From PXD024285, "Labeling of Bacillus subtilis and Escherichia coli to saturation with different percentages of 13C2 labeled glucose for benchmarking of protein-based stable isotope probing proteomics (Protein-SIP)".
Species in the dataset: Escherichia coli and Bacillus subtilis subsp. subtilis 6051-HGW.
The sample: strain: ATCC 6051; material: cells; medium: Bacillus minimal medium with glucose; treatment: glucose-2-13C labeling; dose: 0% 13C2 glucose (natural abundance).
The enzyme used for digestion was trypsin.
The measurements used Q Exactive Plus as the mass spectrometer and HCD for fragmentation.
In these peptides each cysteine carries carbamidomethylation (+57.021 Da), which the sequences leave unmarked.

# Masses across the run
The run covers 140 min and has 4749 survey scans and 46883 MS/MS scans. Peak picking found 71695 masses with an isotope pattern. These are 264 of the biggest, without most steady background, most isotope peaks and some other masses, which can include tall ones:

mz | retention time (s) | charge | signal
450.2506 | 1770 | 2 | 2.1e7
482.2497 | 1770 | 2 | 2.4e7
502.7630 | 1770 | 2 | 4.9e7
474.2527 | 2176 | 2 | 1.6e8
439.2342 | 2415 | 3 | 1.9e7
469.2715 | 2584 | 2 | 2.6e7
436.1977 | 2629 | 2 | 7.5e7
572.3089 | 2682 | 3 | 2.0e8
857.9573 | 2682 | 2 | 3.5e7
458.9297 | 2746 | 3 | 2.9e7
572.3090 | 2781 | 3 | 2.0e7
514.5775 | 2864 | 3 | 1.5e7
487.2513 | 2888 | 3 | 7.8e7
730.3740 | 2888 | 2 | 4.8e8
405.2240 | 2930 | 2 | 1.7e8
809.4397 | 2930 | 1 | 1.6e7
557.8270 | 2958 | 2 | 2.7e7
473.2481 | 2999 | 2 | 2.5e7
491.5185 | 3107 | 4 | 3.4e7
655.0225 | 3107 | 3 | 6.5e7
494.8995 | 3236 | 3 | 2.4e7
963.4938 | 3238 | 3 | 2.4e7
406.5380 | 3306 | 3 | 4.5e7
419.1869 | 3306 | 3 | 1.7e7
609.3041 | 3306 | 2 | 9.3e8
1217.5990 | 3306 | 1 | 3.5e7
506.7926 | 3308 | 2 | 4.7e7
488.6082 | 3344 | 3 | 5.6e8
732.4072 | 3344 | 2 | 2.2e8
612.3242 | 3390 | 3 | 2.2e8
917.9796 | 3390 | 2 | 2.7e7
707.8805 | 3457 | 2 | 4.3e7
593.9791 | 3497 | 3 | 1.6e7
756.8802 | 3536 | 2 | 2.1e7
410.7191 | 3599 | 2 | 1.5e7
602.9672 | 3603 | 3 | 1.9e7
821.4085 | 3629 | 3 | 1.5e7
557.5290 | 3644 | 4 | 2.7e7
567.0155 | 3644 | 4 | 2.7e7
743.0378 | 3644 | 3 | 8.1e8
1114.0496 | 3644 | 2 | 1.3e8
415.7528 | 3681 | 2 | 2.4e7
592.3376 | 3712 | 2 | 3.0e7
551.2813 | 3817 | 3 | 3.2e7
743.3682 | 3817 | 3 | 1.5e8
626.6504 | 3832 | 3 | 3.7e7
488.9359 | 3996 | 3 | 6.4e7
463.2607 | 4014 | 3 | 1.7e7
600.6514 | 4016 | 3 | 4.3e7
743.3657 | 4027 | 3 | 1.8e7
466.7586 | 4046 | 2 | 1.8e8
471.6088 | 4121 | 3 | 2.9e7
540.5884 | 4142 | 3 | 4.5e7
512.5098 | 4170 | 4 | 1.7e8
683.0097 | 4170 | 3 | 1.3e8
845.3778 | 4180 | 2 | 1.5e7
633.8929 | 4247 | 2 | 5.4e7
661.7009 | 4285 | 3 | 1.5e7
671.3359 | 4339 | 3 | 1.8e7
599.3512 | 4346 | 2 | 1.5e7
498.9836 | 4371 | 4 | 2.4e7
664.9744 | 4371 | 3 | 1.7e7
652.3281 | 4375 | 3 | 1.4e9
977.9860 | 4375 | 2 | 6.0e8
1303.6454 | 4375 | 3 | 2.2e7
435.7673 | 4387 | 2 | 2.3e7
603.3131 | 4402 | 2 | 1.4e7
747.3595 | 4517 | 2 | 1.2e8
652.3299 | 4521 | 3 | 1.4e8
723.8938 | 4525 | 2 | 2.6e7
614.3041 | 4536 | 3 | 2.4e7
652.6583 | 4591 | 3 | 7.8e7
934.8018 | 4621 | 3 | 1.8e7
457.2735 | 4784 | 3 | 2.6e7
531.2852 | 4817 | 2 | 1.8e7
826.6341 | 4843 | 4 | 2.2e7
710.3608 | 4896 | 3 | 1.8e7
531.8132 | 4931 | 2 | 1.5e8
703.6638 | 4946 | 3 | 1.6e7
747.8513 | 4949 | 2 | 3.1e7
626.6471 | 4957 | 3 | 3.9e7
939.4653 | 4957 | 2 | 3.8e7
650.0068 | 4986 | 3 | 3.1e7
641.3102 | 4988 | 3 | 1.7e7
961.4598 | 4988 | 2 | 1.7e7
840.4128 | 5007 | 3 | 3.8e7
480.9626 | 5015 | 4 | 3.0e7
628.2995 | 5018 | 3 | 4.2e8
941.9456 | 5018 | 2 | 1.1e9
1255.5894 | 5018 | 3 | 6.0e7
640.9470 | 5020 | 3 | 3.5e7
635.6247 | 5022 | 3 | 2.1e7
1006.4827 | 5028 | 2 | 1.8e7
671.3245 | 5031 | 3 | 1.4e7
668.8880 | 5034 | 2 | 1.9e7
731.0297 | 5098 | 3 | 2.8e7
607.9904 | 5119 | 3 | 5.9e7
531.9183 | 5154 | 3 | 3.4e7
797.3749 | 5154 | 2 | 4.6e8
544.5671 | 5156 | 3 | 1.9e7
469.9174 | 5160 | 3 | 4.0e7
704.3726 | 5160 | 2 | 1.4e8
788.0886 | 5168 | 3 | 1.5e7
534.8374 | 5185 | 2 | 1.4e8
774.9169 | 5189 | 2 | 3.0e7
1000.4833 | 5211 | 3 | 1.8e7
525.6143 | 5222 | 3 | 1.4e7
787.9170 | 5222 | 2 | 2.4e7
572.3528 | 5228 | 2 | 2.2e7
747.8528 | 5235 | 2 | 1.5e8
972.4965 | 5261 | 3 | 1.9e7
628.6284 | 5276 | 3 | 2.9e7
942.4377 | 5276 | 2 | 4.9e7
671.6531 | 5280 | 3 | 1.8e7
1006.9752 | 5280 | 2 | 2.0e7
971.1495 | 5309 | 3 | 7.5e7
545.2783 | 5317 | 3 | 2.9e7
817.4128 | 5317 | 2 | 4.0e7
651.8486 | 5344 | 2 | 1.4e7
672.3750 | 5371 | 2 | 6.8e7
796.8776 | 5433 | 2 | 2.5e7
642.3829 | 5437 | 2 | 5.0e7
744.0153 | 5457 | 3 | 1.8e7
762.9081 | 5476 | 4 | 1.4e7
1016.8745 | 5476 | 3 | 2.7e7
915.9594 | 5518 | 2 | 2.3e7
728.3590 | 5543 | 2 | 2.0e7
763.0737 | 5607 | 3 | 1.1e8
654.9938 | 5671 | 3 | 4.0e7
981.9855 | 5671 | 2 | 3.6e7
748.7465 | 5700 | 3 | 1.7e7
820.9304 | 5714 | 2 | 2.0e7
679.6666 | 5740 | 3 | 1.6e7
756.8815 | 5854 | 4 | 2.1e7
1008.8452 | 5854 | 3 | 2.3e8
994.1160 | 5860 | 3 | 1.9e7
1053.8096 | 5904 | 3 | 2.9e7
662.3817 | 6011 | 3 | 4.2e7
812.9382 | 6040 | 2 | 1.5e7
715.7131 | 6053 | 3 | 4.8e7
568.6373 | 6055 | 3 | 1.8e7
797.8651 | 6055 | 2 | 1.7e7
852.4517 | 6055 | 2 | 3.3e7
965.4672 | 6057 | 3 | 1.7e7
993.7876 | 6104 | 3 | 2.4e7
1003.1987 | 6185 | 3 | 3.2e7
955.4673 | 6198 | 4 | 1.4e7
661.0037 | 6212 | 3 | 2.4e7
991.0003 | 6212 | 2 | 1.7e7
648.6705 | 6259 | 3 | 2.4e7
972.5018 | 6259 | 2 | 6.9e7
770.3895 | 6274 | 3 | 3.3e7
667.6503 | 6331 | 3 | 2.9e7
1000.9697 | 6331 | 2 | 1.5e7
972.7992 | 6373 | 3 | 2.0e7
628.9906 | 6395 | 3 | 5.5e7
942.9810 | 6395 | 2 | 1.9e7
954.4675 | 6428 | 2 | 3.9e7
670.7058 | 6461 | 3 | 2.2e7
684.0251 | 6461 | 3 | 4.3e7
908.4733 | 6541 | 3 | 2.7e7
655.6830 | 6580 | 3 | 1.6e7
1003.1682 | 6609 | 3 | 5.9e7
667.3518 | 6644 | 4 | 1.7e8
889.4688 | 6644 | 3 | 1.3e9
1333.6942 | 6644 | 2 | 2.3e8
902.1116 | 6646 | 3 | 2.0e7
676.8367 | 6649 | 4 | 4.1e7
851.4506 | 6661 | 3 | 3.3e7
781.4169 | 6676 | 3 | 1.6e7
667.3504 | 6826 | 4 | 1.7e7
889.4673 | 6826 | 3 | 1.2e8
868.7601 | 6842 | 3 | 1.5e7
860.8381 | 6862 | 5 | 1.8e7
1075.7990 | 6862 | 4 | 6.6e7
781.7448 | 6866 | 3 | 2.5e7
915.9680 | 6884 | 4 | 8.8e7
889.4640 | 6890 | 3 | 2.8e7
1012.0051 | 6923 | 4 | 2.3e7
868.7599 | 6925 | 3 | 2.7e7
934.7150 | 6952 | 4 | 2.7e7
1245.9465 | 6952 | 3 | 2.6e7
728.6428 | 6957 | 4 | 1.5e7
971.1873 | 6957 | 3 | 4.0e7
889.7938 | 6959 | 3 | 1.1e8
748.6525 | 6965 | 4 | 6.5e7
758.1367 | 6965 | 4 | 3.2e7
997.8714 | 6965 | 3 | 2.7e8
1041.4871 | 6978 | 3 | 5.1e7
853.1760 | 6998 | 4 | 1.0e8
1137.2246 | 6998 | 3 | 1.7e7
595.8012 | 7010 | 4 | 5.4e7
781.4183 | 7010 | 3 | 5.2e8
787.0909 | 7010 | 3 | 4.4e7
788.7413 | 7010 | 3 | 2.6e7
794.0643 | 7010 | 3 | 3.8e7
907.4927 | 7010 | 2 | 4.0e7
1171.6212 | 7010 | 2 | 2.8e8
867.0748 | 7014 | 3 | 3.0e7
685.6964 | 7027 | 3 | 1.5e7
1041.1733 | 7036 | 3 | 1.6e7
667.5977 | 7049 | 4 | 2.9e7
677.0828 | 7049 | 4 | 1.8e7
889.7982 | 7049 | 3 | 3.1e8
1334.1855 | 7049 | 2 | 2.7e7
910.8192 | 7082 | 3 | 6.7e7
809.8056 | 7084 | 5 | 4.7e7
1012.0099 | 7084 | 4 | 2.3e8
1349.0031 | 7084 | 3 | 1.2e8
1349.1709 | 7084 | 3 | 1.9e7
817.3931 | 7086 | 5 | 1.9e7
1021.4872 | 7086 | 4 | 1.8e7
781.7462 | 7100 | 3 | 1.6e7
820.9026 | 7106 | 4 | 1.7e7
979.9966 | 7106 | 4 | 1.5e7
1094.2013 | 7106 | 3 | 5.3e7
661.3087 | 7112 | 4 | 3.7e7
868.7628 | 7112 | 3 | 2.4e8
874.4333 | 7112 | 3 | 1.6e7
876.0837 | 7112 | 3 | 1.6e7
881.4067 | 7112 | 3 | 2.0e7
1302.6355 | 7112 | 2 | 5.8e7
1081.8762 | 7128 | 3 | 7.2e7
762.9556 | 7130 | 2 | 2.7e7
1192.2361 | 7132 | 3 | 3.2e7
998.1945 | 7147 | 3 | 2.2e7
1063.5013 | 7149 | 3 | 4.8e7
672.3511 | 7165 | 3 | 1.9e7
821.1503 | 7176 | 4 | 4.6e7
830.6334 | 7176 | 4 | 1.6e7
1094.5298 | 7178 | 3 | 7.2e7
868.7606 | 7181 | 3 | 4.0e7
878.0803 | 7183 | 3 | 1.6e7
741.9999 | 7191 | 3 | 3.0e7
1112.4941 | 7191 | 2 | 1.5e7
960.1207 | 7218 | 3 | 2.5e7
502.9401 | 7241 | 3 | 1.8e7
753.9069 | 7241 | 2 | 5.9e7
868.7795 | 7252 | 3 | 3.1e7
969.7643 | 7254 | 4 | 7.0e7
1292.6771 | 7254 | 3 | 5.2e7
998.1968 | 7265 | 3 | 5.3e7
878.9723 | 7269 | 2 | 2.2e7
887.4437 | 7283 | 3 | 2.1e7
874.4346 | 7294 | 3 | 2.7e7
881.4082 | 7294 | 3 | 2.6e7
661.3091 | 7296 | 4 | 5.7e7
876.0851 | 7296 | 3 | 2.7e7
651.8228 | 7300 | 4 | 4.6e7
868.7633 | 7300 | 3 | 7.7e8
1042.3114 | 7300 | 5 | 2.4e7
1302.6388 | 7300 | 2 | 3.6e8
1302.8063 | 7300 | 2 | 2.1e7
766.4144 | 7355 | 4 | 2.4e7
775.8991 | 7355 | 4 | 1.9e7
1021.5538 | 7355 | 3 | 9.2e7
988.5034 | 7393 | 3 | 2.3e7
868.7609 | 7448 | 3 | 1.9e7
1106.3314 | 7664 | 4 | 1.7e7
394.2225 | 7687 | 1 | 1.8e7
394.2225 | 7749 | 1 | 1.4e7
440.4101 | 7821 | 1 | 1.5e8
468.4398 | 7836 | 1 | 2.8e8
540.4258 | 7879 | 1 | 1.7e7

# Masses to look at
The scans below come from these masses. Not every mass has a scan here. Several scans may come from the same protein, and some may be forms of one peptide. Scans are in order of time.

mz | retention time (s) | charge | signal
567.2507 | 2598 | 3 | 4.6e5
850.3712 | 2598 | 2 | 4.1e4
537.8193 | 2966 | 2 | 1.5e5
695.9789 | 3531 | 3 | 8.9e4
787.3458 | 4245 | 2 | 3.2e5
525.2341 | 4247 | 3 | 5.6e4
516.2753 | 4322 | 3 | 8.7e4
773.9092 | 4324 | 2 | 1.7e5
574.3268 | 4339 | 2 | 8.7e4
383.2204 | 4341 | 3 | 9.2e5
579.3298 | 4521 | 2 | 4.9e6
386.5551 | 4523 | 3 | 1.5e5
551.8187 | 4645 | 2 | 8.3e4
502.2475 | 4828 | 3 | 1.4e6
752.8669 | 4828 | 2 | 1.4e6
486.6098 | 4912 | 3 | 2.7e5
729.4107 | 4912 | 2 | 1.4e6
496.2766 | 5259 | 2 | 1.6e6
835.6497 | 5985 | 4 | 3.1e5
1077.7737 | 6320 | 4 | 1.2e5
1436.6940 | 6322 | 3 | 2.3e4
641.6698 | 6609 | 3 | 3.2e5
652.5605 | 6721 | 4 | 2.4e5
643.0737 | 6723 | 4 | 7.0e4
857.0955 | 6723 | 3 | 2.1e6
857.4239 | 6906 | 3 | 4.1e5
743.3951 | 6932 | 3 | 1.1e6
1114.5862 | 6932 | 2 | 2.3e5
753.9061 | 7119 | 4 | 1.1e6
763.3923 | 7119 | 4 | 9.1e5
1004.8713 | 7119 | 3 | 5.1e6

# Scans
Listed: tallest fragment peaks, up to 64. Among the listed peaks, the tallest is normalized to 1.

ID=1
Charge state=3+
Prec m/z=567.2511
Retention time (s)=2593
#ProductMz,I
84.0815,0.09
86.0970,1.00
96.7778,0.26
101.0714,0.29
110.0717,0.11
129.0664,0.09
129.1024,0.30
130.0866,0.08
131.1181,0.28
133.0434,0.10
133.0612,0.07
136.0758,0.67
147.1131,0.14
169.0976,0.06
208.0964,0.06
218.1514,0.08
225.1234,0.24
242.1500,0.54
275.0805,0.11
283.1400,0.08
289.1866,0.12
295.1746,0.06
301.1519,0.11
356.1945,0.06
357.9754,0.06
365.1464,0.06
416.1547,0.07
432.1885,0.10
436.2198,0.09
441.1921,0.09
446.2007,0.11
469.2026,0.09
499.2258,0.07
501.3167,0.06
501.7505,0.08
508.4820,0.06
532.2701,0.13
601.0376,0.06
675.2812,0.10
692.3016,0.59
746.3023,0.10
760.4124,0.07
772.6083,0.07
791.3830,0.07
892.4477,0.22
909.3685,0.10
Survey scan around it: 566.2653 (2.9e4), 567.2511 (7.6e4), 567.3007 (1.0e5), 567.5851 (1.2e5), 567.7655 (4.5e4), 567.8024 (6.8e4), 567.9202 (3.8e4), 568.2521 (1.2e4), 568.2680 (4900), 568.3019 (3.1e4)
Fragment ions: immonium K-NH3 at 84.0815, a2 at 101.0714, immonium H at 110.0717, b2 at 129.0664, y1-H2O at 129.1024, y1-NH3 at 130.0866, immonium C(cam) at 133.0434, immonium Y at 136.0758, y1 at 147.1131, y2 at 218.1514, y3 at 289.1866, internal HYD at 416.1547, y8-NH3++ at 469.2026, y5 at 532.2701, y6-NH3 at 675.2812, y6 at 692.3016, b7 at 746.3023, y7 at 791.3830, b8 at 909.3685
Candidates, best first:
1. GATTHYDYVCNEAAK (confidence 99%)

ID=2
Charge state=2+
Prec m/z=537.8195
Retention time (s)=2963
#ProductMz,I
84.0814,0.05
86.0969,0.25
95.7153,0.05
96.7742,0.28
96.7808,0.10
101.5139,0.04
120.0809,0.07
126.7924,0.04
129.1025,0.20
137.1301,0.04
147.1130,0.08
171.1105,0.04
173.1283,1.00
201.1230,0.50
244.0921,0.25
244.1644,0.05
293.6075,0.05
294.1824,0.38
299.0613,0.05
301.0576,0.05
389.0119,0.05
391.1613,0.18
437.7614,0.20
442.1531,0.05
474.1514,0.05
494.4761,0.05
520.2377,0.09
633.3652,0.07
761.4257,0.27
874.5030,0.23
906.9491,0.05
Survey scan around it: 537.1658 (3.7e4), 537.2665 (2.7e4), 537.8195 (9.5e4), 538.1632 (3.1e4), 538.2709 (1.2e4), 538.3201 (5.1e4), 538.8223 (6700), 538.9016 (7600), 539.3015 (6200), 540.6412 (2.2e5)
Fragment ions: immonium K-NH3 at 84.0814, immonium L/I at 86.0969, immonium F at 120.0809, y1-H2O at 129.1025, y1 at 147.1130, internal LG at 171.1105, a2 at 173.1283, b2 at 201.1230, y2 at 244.1644, y9++ at 437.7614, y6 at 633.3652, y8 at 761.4257, y9 at 874.5030
Candidates, best first:
1. TVLGAFGGKPK (confidence 99%)

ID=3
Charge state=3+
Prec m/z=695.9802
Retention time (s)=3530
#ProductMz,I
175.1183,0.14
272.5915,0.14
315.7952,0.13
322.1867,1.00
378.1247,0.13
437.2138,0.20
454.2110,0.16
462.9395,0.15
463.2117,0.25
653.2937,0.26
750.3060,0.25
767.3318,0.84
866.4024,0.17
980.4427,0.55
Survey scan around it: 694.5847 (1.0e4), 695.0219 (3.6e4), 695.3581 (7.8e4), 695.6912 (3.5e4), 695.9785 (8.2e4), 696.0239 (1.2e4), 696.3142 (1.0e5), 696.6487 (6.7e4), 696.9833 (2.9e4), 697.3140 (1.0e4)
Fragment ions: y1 at 175.1183, y2 at 322.1867, y3 at 437.2138, b8-H2O++ at 463.2117, y5 at 653.2937, y6-NH3 at 750.3060, y6 at 767.3318, y7 at 866.4024, y8 at 980.4427
Candidates, best first:
1. QAVYHENTYNVNTDDFR (confidence 90%)

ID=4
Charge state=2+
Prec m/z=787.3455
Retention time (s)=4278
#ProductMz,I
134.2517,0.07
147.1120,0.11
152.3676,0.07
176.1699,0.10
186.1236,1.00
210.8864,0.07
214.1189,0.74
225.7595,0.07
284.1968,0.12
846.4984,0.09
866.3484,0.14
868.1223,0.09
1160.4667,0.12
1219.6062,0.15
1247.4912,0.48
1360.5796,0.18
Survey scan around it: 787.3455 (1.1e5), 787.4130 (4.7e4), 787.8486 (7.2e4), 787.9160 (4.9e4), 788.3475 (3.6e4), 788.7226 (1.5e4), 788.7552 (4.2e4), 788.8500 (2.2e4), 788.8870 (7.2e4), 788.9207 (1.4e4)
Fragment ions: y1 at 147.1120, a2 at 186.1236, b2 at 214.1189, y7 at 866.3484, y9 at 1160.4667, y10 at 1247.4912, y11 at 1360.5796
Candidates, best first:
1. NVISMYDQETDMK (confidence 90%)

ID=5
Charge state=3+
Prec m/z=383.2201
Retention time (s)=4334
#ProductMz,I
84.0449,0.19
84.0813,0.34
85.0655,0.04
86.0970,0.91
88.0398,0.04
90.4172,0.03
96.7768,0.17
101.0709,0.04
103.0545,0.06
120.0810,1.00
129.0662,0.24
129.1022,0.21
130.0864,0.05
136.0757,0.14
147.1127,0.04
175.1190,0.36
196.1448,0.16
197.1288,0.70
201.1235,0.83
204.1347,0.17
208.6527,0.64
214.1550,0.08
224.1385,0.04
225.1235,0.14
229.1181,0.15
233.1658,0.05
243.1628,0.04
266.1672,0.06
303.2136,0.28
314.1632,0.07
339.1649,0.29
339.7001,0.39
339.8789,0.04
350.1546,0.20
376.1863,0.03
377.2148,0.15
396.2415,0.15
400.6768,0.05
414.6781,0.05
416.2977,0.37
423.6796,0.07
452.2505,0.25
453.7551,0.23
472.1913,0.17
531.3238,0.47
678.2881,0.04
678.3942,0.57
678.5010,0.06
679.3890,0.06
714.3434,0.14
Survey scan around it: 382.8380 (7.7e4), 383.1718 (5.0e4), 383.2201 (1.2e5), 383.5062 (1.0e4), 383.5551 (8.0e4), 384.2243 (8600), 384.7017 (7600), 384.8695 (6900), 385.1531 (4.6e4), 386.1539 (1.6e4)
Fragment ions: immonium Q-NH3 at 84.0449, immonium K-NH3 at 84.0813, immonium L/I at 86.0970, immonium D at 88.0398, a1 at 101.0709, immonium F at 120.0810, y1 at 175.1190, internal ID-CO at 201.1235, y3++ at 208.6527, a2 at 214.1550, b2-H2O at 224.1385, b2-NH3 at 225.1235, internal ID at 229.1181, y4++ at 266.1672, y2 at 303.2136, b3-H2O at 339.1649, y5++ at 339.7001, internal DIF at 376.1863, prec-H2O+++ at 377.2148, y6++ at 396.2415, y3 at 416.2977, b4-H2O at 452.2505, y7++ at 453.7551, y4 at 531.3238, y5 at 678.3942, b6-H2O at 714.3434
Candidates, best first:
1. QIDIFDIKR (confidence 99%)

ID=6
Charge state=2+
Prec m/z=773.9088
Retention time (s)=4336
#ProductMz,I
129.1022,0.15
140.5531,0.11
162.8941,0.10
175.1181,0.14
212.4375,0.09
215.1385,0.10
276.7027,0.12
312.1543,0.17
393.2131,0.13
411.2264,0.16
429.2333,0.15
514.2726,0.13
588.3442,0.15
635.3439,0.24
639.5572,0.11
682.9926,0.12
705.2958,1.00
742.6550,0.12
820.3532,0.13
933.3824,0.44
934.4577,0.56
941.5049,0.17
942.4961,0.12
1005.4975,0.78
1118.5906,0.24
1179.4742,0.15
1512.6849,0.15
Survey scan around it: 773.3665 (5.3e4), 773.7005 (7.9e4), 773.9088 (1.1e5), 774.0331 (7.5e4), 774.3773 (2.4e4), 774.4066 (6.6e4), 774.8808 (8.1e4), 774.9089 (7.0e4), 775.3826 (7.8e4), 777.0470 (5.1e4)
Fragment ions: y1-H2O at 129.1022, a2 at 215.1385, b3-H2O at 312.1543, b4-H2O at 411.2264, b4 at 429.2333, y5 at 635.3439, y8 at 934.4577, y9 at 1005.4975, y10 at 1118.5906
Candidates, best first:
1. ELSVLAGNQPYVEK (confidence 90%)

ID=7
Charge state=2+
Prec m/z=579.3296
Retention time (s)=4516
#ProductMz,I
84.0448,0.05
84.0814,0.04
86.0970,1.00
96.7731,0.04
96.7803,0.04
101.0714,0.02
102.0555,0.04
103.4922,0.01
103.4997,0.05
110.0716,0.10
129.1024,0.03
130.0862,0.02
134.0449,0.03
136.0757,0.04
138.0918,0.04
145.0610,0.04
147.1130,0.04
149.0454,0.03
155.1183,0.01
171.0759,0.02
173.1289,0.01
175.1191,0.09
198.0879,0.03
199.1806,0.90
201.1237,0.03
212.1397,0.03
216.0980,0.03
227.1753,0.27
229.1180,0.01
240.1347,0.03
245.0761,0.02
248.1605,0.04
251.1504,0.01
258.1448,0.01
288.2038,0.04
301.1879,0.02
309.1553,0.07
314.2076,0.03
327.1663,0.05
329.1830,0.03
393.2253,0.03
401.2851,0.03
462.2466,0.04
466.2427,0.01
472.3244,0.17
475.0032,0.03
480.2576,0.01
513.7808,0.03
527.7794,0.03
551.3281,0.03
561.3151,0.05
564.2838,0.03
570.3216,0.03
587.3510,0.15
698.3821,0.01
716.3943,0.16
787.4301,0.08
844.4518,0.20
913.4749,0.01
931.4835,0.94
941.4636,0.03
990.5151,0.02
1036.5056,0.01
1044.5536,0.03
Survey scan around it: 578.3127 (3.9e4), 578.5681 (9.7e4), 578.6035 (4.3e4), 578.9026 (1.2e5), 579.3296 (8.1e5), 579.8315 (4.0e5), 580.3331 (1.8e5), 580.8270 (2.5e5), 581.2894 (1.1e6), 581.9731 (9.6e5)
Fragment ions: immonium E-H2O at 84.0448, immonium L/I at 86.0970, immonium E at 102.0555, internal SG at 145.0610, internal LS-CO at 173.1289, y1 at 175.1191, internal SGA-H2O at 198.0879, a2 at 199.1806, internal LS at 201.1237, internal SGA at 216.0980, b2 at 227.1753, internal LSG-H2O at 240.1347, internal ED at 245.0761, internal LSG at 258.1448, y2 at 288.2038, b3 at 314.2076, internal LSGA at 329.1830, y3 at 401.2851, y9++ at 466.2427, y4 at 472.3244, y10-H2O++ at 513.7808, prec-H2O++ at 570.3216, y5 at 587.3510, y6-H2O at 698.3821, y6 at 716.3943, y7 at 787.4301, y8 at 844.4518, y9-H2O at 913.4749, y9 at 931.4835
Candidates, best first:
1. LLSGAEDALLR (confidence 99%)

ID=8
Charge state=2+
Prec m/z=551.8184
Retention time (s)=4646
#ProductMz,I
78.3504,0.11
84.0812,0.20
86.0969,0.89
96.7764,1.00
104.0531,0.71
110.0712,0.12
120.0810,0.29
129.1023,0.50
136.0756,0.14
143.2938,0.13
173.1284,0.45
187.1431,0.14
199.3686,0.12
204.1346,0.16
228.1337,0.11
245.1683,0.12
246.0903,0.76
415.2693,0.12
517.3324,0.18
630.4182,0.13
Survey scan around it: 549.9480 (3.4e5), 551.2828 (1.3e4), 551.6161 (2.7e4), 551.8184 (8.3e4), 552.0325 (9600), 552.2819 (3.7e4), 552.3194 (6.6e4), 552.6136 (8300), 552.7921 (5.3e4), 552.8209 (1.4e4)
Fragment ions: immonium K-NH3 at 84.0812, immonium L/I at 86.0969, immonium M at 104.0531, y1-H2O at 129.1023, y2 at 204.1346, internal NI at 228.1337, b2 at 246.0903, y5 at 517.3324, y6 at 630.4182
Candidates, best first:
1. MNINIVTIGK (confidence 90%)

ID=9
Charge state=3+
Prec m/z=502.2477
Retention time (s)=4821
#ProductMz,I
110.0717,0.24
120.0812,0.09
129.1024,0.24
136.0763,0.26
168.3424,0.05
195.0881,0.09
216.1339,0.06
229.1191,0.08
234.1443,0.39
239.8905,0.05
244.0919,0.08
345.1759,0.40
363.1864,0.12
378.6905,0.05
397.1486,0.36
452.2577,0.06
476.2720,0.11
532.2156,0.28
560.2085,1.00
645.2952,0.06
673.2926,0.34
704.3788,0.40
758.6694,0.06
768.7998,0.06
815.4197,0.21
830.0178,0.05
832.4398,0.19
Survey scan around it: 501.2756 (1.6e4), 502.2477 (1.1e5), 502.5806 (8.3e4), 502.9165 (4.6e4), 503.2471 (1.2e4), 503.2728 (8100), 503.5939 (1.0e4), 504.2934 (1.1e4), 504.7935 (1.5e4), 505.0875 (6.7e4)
Fragment ions: immonium H at 110.0717, y1-H2O at 129.1024, immonium Y at 136.0763, b2 at 195.0881, y2-H2O at 216.1339, internal DL at 229.1191, y2 at 234.1443, internal QD at 244.0919, y3-H2O at 345.1759, y3 at 363.1864, b4 at 397.1486, y4 at 476.2720, a5 at 532.2156, b5 at 560.2085, a6 at 645.2952, b6 at 673.2926, y6 at 704.3788, y7-NH3 at 815.4197, y7 at 832.4398
Candidates, best first:
1. HGSDYLQDLLESK (confidence 99%)

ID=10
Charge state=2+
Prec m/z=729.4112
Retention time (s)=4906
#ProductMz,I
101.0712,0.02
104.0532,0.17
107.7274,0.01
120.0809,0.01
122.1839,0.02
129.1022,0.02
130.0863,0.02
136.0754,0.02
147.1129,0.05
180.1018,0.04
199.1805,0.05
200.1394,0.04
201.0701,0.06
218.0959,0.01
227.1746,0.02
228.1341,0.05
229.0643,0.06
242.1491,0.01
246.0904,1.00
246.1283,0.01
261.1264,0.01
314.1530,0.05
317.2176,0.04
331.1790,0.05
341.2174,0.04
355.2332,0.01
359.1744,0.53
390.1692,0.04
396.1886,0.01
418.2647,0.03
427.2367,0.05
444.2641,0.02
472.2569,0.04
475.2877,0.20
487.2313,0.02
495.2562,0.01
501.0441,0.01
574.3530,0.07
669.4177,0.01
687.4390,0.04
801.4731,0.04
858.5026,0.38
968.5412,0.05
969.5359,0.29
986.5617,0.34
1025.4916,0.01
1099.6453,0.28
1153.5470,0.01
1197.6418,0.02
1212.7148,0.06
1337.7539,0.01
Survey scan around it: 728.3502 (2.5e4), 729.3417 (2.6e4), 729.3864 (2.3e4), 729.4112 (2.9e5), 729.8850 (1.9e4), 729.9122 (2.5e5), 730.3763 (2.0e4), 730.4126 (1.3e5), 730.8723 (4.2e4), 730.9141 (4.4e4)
Fragment ions: immonium Q at 101.0712, immonium M at 104.0532, y1-H2O at 129.1022, y1-NH3 at 130.0863, y1 at 147.1129, internal II-CO at 199.1805, internal NI-CO at 200.1394, a2 at 218.0959, internal II at 227.1746, internal NI at 228.1341, b2-NH3 at 229.0643, internal IQ at 242.1491, b2 at 246.0904, y3 at 317.2176, a3 at 331.1790, internal NII at 341.2174, internal IIQ at 355.2332, b3 at 359.1744, y4 at 418.2647, a4 at 444.2641, b4 at 472.2569, y5 at 475.2877, y6 at 574.3530, y7 at 687.4390, y9 at 858.5026, y10-NH3 at 969.5359, y10 at 986.5617, y11 at 1099.6453
Candidates, best first:
1. MNIIQGNLVGTGLK (confidence 99%)

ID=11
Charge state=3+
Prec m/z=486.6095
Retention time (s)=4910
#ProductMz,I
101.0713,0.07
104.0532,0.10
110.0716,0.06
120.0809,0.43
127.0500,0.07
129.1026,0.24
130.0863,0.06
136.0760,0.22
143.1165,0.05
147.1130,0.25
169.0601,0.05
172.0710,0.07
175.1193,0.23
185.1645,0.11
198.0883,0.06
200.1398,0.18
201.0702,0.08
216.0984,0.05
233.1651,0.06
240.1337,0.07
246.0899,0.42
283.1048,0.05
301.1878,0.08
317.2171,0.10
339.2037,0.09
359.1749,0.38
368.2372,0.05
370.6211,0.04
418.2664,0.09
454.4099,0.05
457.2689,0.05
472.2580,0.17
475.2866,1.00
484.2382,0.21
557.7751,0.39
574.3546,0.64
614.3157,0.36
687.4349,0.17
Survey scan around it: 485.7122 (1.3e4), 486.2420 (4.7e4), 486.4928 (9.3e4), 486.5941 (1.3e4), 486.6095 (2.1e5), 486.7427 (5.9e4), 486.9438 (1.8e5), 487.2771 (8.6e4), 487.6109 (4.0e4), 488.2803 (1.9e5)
The same neutral mass as scan 10, at another charge and at about the same time. The peaks in common include that scan's b3, b4, y1, y3, y4, y5, y6 and y7.
Fragment ions: immonium Q at 101.0713, immonium M at 104.0532, y1-H2O at 129.1026, y1-NH3 at 130.0863, y1 at 147.1130, internal GN at 172.0710, internal GTG-H2O at 198.0883, internal GTG at 216.0984, b2 at 246.0899, y3 at 317.2171, b3 at 359.1749, y4 at 418.2664, b4 at 472.2580, y5 at 475.2866, y6 at 574.3546, y7 at 687.4349
Candidates, best first:
1. MNIIQGNLVGTGLK (confidence 99%)

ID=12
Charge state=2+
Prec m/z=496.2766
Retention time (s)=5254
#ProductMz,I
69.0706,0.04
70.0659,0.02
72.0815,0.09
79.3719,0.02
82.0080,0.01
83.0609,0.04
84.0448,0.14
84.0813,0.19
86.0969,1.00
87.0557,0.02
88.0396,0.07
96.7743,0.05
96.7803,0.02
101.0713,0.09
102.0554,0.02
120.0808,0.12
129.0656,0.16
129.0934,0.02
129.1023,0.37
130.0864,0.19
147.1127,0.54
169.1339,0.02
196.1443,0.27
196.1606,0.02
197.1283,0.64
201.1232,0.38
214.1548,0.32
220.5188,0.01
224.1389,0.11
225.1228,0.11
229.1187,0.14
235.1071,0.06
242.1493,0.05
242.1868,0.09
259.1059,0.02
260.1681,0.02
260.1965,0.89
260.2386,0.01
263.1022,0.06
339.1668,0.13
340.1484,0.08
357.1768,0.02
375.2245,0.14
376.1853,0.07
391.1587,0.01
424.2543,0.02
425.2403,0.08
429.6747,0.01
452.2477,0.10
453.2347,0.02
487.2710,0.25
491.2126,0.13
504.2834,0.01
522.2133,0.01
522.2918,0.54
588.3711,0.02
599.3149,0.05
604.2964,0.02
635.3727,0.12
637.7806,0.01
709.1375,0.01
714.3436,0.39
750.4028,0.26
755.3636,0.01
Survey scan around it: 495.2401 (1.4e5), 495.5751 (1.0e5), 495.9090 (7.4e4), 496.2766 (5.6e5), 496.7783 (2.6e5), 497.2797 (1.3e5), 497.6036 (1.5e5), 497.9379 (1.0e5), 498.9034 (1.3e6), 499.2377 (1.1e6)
Compared with scan 5, the neutral mass is about 156.10 Da lighter. Moved by the same mass: that scan's y2 to 147.1127 (y1 here), y3 to 260.1965 (y2 here), y4 to 375.2245 (y3 here), y5 to 522.2918 (y4 here).
Fragment ions: immonium Q-NH3 at 84.0448, immonium K-NH3 at 84.0813, immonium L/I at 86.0969, immonium D at 88.0396, a1 at 101.0713, immonium F at 120.0808, y1-H2O at 129.1023, y1-NH3 at 130.0864, y1 at 147.1127, internal ID-CO at 201.1232, a2 at 214.1548, b2-H2O at 224.1389, b2-NH3 at 225.1228, internal ID at 229.1187, internal FD-CO at 235.1071, b2 at 242.1493, y2-H2O at 242.1868, y2 at 260.1965, internal FD at 263.1022, b3-H2O at 339.1668, b3-NH3 at 340.1484, b3 at 357.1768, y3 at 375.2245, internal DIF at 376.1853, b4-H2O at 452.2477, b4-NH3 at 453.2347, prec-H2O++ at 487.2710, internal DIFD at 491.2126, y4-H2O at 504.2834, y4 at 522.2918, b5-H2O at 599.3149, y5 at 635.3727, b6-H2O at 714.3436, y6 at 750.4028
Candidates, best first:
1. QIDIFDIK (confidence 99%)

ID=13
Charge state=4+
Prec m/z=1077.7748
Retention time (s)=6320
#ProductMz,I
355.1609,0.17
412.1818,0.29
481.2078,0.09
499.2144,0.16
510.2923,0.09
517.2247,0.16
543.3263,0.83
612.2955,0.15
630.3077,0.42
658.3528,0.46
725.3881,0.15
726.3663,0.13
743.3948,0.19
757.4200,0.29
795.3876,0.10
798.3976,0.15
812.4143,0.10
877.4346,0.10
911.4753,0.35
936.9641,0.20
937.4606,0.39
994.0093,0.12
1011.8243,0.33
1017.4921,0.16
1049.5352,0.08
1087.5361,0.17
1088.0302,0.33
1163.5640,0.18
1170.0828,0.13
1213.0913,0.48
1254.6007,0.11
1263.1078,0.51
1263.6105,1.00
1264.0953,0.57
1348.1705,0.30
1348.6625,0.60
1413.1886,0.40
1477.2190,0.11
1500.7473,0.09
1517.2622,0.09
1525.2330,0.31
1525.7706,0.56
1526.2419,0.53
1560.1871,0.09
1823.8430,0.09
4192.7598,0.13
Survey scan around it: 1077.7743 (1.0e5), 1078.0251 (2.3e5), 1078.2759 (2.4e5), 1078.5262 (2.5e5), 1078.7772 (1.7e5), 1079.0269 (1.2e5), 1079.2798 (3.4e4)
Fragment ions: internal PQE at 355.1609, internal PQEG at 412.1818, b5-H2O at 499.2144, b5 at 517.2247, y5 at 543.3263, b6-H2O at 612.2955, b6 at 630.3077, y6 at 658.3528, b7-H2O at 725.3881, b7-NH3 at 726.3663, b7 at 743.3948, y7 at 757.4200, b8-H2O at 812.4143, b9-H2O at 911.4753, y17++ at 936.9641, y17++ isotope at 937.4606, y9 at 1049.5352, y20++ at 1087.5361, y20++ isotope at 1088.0302, y10 at 1163.5640, y23-NH3++ at 1254.6007, y23++ at 1263.1078, y23++ isotope at 1263.6105, y25++ at 1348.1705, y25++ isotope at 1348.6625, y13 at 1500.7473, y28++ at 1525.2330
Candidates, best first:
1. NSSIDILSVSDQPQEGITSYSTLGLSDHSINYEVN(deam)GTPLR (confidence 90%)

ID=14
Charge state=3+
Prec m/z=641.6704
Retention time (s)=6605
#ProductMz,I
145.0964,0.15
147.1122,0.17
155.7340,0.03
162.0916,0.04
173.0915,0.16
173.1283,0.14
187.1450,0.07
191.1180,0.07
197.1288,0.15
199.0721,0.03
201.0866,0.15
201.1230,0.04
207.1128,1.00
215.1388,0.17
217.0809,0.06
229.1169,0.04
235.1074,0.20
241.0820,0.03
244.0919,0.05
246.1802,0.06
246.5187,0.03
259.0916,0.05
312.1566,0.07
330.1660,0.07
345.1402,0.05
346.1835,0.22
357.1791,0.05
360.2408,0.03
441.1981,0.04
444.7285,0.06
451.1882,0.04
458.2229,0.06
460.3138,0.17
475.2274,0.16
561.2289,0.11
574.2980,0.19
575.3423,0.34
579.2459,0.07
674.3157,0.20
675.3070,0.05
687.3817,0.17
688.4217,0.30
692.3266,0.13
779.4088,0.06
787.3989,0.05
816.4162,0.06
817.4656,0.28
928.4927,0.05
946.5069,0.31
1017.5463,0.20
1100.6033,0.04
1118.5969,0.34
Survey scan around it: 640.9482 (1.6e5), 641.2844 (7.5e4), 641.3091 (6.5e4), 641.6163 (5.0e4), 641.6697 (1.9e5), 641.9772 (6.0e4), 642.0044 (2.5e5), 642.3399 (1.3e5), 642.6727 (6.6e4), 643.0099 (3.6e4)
Fragment ions: internal TA-CO at 145.0964, y1 at 147.1122, internal TA at 173.0915, internal LT-CO at 187.1450, internal LT-H2O at 197.1288, internal TD-H2O at 199.0721, internal AE at 201.0866, internal ID-CO at 201.1230, a2 at 207.1128, internal LT at 215.1388, internal TD at 217.0809, internal ID at 229.1169, b2 at 235.1074, internal EE-H2O at 241.0820, internal DQ at 244.0919, y2 at 246.1802, internal EE at 259.0916, internal IDT-H2O at 312.1566, internal IDT at 330.1660, internal TDQ at 345.1402, internal DQL at 357.1791, b4 at 451.1882, internal TDQL at 458.2229, y4 at 460.3138, b5-H2O at 561.2289, y5 at 575.3423, b5 at 579.2459, b6-H2O at 674.3157, b6-NH3 at 675.3070, y6 at 688.4217, b6 at 692.3266, b7-H2O at 787.3989, y7 at 817.4656, y8-H2O at 928.4927, y8 at 946.5069, y9 at 1017.5463, y10 at 1118.5969
Candidates, best first:
1. SFTDQLLTAEEIDTLVK (confidence 99%)

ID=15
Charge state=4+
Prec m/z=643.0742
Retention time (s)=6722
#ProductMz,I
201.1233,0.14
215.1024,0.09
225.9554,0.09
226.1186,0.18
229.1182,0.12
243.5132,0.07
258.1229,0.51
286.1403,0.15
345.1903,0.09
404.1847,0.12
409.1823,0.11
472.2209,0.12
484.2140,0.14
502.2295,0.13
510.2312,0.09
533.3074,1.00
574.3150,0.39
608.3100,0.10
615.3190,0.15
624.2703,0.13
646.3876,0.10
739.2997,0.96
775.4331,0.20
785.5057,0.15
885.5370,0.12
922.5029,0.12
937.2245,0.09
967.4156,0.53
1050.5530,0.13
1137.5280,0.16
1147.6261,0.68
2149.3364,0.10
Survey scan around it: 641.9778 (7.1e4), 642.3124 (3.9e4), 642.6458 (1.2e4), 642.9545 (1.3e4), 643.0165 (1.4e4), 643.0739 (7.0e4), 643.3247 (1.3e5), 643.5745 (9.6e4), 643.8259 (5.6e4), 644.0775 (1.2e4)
Fragment ions: y2-NH3 at 201.1233, internal VD at 215.1024, internal PGA at 226.1186, internal DI at 229.1182, internal AW at 258.1229, internal DVA at 286.1403, b4 at 409.1823, internal DVAW at 472.2209, b9++ at 484.2140, internal PGAFE at 502.2295, b5 at 510.2312, y5 at 533.3074, y11++ at 574.3150, b6 at 624.2703, y6 at 646.3876, b7 at 739.2997, y7 at 775.4331, y8 at 922.5029, b9 at 967.4156, y10 at 1050.5530, b11 at 1137.5280, y11 at 1147.6261
Candidates, best first:
1. HGVDTNDIDVAWVPGAFEIPFAAK (confidence 95%)
2. HGVESNDIDVAWVPGAFEIPFAAK (confidence 5%)
Another sequence also explains some of the peaks.

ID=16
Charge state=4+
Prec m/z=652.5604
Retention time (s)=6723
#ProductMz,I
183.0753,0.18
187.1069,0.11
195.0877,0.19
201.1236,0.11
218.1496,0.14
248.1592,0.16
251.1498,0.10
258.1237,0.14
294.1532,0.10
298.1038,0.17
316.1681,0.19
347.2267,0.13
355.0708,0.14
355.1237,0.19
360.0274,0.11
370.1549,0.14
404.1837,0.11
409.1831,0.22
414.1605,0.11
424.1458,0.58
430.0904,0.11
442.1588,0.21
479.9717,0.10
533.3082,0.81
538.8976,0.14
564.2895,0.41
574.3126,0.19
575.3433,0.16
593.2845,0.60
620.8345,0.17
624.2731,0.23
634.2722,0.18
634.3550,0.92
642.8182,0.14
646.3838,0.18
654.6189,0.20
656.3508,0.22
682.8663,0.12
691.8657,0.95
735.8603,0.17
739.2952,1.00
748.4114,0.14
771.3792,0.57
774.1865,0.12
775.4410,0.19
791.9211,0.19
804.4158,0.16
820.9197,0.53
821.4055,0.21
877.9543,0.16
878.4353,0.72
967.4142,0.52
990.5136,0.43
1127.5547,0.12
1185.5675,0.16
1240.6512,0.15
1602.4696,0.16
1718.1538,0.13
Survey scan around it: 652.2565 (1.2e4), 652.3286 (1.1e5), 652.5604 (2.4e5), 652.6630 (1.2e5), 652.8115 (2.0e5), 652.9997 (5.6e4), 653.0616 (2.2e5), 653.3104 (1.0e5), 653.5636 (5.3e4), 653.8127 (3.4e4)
Compared with scan 15, the neutral mass is about 37.94 Da heavier. Recurring here: scan 15's b4, b6, b7, b9, y5 and y6. Shifted by that mass, divided by the ion's charge: that scan's y11 to 1185.5675, y11++ to 593.2845.
Fragment ions: b2 at 195.0877, y2-NH3 at 201.1236, y2 at 218.1496, internal AW at 258.1237, b3 at 294.1532, internal PFA at 316.1681, b7++ at 370.1549, b4 at 409.1831, y5 at 533.3082, y11++ at 593.2845, b6 at 624.2731, y12++ at 642.8182, y6 at 646.3838, y13++ at 735.8603, b7 at 739.2952, y14++ at 771.3792, y15++ at 820.9197, y16++ at 878.4353, b9 at 967.4142, y11 at 1185.5675
Candidates, best first:
1. HGVDTNDIDVAWVPGAFEIPFAAK with a calcium ion in place of two protons (+37.947 Da); the site is not settled (confidence 90%)

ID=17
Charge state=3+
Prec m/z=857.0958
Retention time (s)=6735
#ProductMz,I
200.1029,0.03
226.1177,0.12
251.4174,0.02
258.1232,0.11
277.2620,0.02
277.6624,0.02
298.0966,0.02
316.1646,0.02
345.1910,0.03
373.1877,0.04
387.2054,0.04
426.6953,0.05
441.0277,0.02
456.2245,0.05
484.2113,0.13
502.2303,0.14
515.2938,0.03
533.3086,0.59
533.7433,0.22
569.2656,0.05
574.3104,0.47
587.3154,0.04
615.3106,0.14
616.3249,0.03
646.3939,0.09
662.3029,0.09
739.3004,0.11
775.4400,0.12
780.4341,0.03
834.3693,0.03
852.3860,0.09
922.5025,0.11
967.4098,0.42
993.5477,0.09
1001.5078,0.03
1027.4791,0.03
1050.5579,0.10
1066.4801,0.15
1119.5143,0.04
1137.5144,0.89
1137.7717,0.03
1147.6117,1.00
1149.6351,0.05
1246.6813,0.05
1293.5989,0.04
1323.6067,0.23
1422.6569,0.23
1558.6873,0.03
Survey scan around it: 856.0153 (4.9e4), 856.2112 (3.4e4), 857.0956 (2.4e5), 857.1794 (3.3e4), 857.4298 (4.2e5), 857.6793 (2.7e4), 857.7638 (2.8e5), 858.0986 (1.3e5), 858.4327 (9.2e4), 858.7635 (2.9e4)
Same neutral mass as scan 15, in a different charge state and at about the same time. The peaks in common include that scan's b11, y5, y6, y7, y8, y10, y11 and y11++.
Fragment ions: internal PGA at 226.1177, internal AW at 258.1232, internal PFA at 316.1646, internal PGAF at 373.1877, internal PFAA at 387.2054, b8++ at 426.6953, b9++ at 484.2113, internal PGAFE at 502.2303, y5 at 533.3086, b10++ at 533.7433, b11++ at 569.2656, y11++ at 574.3104, internal PGAFEI at 615.3106, y6 at 646.3939, b12++ at 662.3029, b7 at 739.3004, y7 at 775.4400, b8-H2O at 834.3693, b8 at 852.3860, y8 at 922.5025, b9 at 967.4098, y9 at 993.5477, y10 at 1050.5579, b10 at 1066.4801, b11-H2O at 1119.5143, b11 at 1137.5144, y11 at 1147.6117, y12 at 1246.6813, b12 at 1323.6067, b13 at 1422.6569
Candidates, best first:
1. HGVDTNDIDVAWVPGAFEIPFAAK (confidence 65%)
2. HGVESNDIDVAWVPGAFEIPFAAK (confidence 25%)
Another sequence also explains some of the peaks.

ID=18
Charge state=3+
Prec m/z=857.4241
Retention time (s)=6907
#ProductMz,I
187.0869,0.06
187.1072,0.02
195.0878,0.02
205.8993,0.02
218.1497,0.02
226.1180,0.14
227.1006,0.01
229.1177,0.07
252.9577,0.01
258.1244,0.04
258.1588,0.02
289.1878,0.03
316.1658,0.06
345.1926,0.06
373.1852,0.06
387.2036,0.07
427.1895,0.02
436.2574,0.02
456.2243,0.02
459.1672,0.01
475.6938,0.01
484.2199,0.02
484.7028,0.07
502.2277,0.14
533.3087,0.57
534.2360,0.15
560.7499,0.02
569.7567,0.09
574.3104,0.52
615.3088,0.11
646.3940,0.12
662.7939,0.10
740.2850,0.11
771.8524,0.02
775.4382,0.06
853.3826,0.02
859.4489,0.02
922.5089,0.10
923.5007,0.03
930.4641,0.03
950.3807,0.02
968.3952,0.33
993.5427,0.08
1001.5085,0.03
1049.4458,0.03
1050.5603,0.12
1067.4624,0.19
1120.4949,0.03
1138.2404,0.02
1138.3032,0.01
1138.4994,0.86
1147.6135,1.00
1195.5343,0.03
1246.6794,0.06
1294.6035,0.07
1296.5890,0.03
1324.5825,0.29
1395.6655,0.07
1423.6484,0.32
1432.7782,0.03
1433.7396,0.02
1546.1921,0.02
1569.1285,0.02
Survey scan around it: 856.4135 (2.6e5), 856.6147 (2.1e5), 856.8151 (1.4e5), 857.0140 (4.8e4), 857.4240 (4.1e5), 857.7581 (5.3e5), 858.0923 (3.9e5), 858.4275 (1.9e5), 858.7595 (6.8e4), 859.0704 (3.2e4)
Fragment ions: b2 at 195.0878, y2 at 218.1497, internal PGA at 226.1180, internal VE at 229.1177, internal AW at 258.1244, y3 at 289.1878, internal PFA at 316.1658, internal PGAF at 373.1852, internal PFAA at 387.2036, b8++ at 427.1895, y4 at 436.2574, b9-H2O++ at 475.6938, b9++ at 484.7028, internal PGAFE at 502.2277, y5 at 533.3087, b10++ at 534.2360, b11-H2O++ at 560.7499, b11++ at 569.7567, y11++ at 574.3104, y6 at 646.3940, b12++ at 662.7939, b7 at 740.2850, y7 at 775.4382, y16++ at 859.4489, y8 at 922.5089, b9-H2O at 950.3807, b9 at 968.3952, y9 at 993.5427, b10-H2O at 1049.4458, y10 at 1050.5603, b10 at 1067.4624, b11-H2O at 1120.4949, b11 at 1138.4994, y11 at 1147.6135, y12 at 1246.6794, a12 at 1296.5890, b12 at 1324.5825, b13 at 1423.6484, y13 at 1432.7782
Candidates, best first:
1. HGVESN(deam)DIDVAWVPGAFEIPFAAK (confidence 90%)

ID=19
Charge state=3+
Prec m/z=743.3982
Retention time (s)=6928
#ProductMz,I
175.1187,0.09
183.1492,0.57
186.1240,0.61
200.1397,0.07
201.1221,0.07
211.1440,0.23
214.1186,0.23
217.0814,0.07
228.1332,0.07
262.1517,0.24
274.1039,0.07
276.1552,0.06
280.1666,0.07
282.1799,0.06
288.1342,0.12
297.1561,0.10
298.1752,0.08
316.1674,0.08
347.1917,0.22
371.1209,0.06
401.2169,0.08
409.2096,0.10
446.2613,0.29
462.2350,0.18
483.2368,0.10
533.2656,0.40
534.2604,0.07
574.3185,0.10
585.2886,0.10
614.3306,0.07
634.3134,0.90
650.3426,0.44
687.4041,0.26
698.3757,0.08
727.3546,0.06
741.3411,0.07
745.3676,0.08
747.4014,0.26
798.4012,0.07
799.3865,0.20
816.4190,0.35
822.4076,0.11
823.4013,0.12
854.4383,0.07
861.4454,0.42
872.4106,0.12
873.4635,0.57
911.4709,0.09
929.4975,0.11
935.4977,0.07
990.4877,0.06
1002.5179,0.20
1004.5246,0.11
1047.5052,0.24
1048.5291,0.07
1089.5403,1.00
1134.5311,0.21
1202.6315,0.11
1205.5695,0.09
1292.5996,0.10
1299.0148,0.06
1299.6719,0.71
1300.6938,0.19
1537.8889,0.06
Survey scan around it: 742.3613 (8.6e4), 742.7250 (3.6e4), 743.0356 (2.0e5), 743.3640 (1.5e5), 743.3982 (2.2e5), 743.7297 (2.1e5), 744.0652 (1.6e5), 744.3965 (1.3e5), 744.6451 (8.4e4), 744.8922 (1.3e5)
Fragment ions: internal LP-CO at 183.1492, a2 at 186.1240, internal QV-CO at 200.1397, internal VT at 201.1221, internal LP at 211.1440, b2 at 214.1186, internal SE at 217.0814, internal QV at 228.1332, internal SEG at 274.1039, y2 at 276.1552, internal PIS-H2O at 280.1666, internal ALP at 282.1799, internal TW at 288.1342, b3-H2O at 297.1561, internal PIS at 298.1752, internal LMA at 316.1674, y3 at 347.1917, internal TWL at 401.2169, y4 at 446.2613, b4-H2O at 483.2368, y5 at 574.3185, b5 at 614.3306, y12++ at 650.3426, y6 at 687.4041, y13-NH3++ at 698.3757, b6-H2O at 727.3546, b6 at 745.3676, b7-H2O at 798.4012, b7-NH3 at 799.3865, y8 at 873.4635, b8-H2O at 911.4709, b8 at 929.4975, y9 at 1002.5179, y10 at 1089.5403, y11 at 1202.6315, y12 at 1299.6719
Candidates, best first:
1. NVTWLMALPISEGELQVAEK (confidence 90%)

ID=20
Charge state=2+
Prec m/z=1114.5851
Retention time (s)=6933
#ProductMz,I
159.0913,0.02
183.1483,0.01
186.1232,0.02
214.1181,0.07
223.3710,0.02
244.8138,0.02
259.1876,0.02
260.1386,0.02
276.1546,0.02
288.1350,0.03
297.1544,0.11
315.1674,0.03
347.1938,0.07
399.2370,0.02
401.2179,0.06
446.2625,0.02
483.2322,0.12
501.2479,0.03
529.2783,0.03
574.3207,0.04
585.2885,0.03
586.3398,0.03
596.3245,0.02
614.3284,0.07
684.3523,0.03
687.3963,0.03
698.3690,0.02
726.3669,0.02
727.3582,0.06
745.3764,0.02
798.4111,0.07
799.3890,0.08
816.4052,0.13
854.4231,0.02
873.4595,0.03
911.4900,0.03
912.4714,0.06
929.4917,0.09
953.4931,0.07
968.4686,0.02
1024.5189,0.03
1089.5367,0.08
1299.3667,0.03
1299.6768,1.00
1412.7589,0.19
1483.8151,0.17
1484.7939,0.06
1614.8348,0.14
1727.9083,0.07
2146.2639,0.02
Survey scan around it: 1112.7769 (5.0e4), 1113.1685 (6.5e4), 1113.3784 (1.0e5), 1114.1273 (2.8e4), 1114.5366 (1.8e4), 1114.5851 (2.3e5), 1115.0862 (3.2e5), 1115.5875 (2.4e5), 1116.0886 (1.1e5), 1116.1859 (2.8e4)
Same neutral mass as scan 19, at another charge and at about the same time. Recurring here: that scan's y2, y3, y4, y5, y6, y8, y10 and y12.
Fragment ions: immonium W at 159.0913, a2 at 186.1232, b2 at 214.1181, internal TW-CO at 260.1386, y2 at 276.1546, internal TW at 288.1350, b3-H2O at 297.1544, b3 at 315.1674, y3 at 347.1938, internal TWL at 401.2179, y4 at 446.2625, b4-H2O at 483.2322, b4 at 501.2479, y5 at 574.3207, b5-H2O at 596.3245, b5 at 614.3284, y6 at 687.3963, y13-NH3++ at 698.3690, b6-H2O at 727.3582, b6 at 745.3764, b7-H2O at 798.4111, b7-NH3 at 799.3890, b7 at 816.4052, y8 at 873.4595, b8-H2O at 911.4900, b8-NH3 at 912.4714, b8 at 929.4917, y10 at 1089.5367, y12 at 1299.6768, y13 at 1412.7589, y14 at 1483.8151, y15 at 1614.8348, y16 at 1727.9083
Candidates, best first:
1. NVTWLMALPISEGELQVAEK (confidence 99%)

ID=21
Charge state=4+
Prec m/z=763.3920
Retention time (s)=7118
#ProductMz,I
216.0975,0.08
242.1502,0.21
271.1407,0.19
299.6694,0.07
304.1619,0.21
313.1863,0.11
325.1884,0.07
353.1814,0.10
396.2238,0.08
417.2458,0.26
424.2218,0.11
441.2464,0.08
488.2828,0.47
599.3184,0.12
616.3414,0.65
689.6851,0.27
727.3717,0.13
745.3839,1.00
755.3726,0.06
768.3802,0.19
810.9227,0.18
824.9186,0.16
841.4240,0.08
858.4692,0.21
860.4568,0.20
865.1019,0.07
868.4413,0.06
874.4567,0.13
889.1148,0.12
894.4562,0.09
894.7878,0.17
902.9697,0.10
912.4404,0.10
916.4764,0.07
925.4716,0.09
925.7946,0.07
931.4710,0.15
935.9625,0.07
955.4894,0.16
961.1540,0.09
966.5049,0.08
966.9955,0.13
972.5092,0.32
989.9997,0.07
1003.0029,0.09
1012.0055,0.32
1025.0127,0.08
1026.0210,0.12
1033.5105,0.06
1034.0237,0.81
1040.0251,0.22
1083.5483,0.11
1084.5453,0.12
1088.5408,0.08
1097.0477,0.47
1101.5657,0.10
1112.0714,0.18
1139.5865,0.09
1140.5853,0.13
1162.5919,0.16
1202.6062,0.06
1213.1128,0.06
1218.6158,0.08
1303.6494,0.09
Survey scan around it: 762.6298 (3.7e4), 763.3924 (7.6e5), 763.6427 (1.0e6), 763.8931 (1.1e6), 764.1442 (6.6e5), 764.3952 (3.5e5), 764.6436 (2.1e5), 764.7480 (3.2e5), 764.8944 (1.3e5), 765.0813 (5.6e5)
Fragment ions: -
Candidates, best first: unknown

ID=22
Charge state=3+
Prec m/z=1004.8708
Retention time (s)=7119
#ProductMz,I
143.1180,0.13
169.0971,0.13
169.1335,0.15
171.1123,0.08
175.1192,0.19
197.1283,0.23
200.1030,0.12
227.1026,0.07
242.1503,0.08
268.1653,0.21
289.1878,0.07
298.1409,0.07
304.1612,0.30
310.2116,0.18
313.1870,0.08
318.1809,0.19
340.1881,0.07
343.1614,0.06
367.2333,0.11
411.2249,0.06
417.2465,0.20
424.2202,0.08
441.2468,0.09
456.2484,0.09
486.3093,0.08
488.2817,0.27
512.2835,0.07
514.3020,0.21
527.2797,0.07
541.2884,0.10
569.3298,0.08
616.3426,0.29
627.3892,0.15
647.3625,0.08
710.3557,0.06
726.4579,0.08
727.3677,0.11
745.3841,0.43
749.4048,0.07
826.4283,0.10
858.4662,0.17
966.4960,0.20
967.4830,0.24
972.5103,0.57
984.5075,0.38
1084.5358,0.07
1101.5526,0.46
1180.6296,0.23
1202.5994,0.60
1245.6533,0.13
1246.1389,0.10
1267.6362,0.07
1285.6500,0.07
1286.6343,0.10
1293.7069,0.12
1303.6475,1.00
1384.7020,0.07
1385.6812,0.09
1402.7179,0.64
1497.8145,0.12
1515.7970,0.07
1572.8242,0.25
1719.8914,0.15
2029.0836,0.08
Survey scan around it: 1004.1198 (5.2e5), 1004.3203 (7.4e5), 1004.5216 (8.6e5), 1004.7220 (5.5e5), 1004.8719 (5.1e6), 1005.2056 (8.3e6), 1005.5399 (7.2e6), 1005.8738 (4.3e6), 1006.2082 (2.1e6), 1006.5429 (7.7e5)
Fragment ions: a2 at 143.1180, internal VP-CO at 169.1335, b2 at 171.1123, y1 at 175.1192, internal VP at 197.1283, internal AQ at 200.1030, b3 at 242.1503, y2 at 304.1612, internal PVI at 310.2116, internal IAQ at 313.1870, internal IFG at 318.1809, y3 at 417.2465, b5-NH3 at 424.2202, b5 at 441.2468, y4 at 488.2817, b6 at 512.2835, internal PVIFG at 514.3020, y5 at 616.3426, internal PVIFGI at 627.3892, b8-NH3 at 710.3557, b8 at 727.3677, y6 at 745.3841, y13-H2O++ at 749.4048, y7 at 858.4662, b11-H2O at 966.4960, b11-NH3 at 967.4830, y8 at 972.5103, b11 at 984.5075, y9-NH3 at 1084.5358, y9 at 1101.5526, b13 at 1180.6296, y10 at 1202.5994, y11-H2O at 1285.6500, y11-NH3 at 1286.6343, b14 at 1293.7069, y11 at 1303.6475, y12-H2O at 1384.7020, y12-NH3 at 1385.6812, y12 at 1402.7179, b16 at 1497.8145, y13 at 1515.7970, y14 at 1572.8242, y15 at 1719.8914, y18 at 2029.0836
Candidates, best first:
1. GIAQAANTTGVPVIFGIVTTENIEQAIER (confidence 99%)

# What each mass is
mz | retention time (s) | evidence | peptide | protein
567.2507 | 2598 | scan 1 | GATTHYDYVCNEAAK | ribH
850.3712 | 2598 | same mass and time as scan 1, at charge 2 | GATTHYDYVCNEAAK | ribH
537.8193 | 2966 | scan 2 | TVLGAFGGKPK | yqcF
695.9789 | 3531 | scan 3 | QAVYHENTYNVNTDDFR | nfrA1
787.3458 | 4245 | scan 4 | NVISMYDQETDMK | yqcF
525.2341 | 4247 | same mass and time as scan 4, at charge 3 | NVISMYDQETDMK | yqcF
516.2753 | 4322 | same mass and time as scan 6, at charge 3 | ELSVLAGNQPYVEK | nfrA1
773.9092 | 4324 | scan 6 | ELSVLAGNQPYVEK | nfrA1
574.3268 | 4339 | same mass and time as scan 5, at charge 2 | QIDIFDIKR | yqcF
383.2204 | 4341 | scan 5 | QIDIFDIKR | yqcF
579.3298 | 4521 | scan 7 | LLSGAEDALLR | ribH
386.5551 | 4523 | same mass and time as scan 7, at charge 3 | LLSGAEDALLR | ribH
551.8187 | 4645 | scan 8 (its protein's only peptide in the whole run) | MNINIVTIGK | rlmH (rests on one peptide)
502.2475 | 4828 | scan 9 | HGSDYLQDLLESK | yqcF
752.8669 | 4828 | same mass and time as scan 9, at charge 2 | HGSDYLQDLLESK | yqcF
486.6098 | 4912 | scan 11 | MNIIQGNLVGTGLK | ribH
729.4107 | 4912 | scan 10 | MNIIQGNLVGTGLK | ribH
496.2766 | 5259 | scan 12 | QIDIFDIK | yqcF
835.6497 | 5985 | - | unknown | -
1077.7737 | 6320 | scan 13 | NSSIDILSVSDQPQEGITSYSTLGLSDHSINYEVN(deam)GTPLR | yqcF
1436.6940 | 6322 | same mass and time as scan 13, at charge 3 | NSSIDILSVSDQPQEGITSYSTLGLSDHSINYEVN(deam)GTPLR | yqcF
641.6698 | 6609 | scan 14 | SFTDQLLTAEEIDTLVK | nfrA1
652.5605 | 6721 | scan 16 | HGVDTNDIDVAWVPGAFEIPFAAK, carrying a calcium ion in place of two protons (+37.947 Da) at an undetermined site | ribH
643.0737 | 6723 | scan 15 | HGVDTNDIDVAWVPGAFEIPFAAK | ribH
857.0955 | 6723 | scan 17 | HGVDTNDIDVAWVPGAFEIPFAAK (uncertain) | ribH, if the peptide is right
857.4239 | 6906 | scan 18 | HGVESN(deam)DIDVAWVPGAFEIPFAAK | a variant or close relative of ribH
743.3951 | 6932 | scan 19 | NVTWLMALPISEGELQVAEK | yqcF
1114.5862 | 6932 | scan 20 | NVTWLMALPISEGELQVAEK | yqcF
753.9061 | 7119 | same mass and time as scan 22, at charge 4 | GIAQAANTTGVPVIFGIVTTENIEQAIER | ribH
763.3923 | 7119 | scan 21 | unknown | -
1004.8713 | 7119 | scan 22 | GIAQAANTTGVPVIFGIVTTENIEQAIER | ribH

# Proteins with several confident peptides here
- Scans 1, 7, 10, 11, 15, 16, 18 and 22: 6 peptides of 6,7-dimethyl-8-ribityllumazine synthase (ribH, P11998) or of its close relatives. Scan 17 may belong here too.
- Scans 2, 4, 5, 9, 12, 13, 19 and 20: 7 peptides of Immunity protein YqcF (yqcF, P45941). These scans cover residues 13-23, 33-72, 112-124 and 147-188 of its 192 residues.
- Scans 3, 6 and 14: 3 peptides of FMN reductase (NADPH) (nfrA1, P39605). These scans cover residues 16-32, 59-72 and 179-195 of its 249 residues.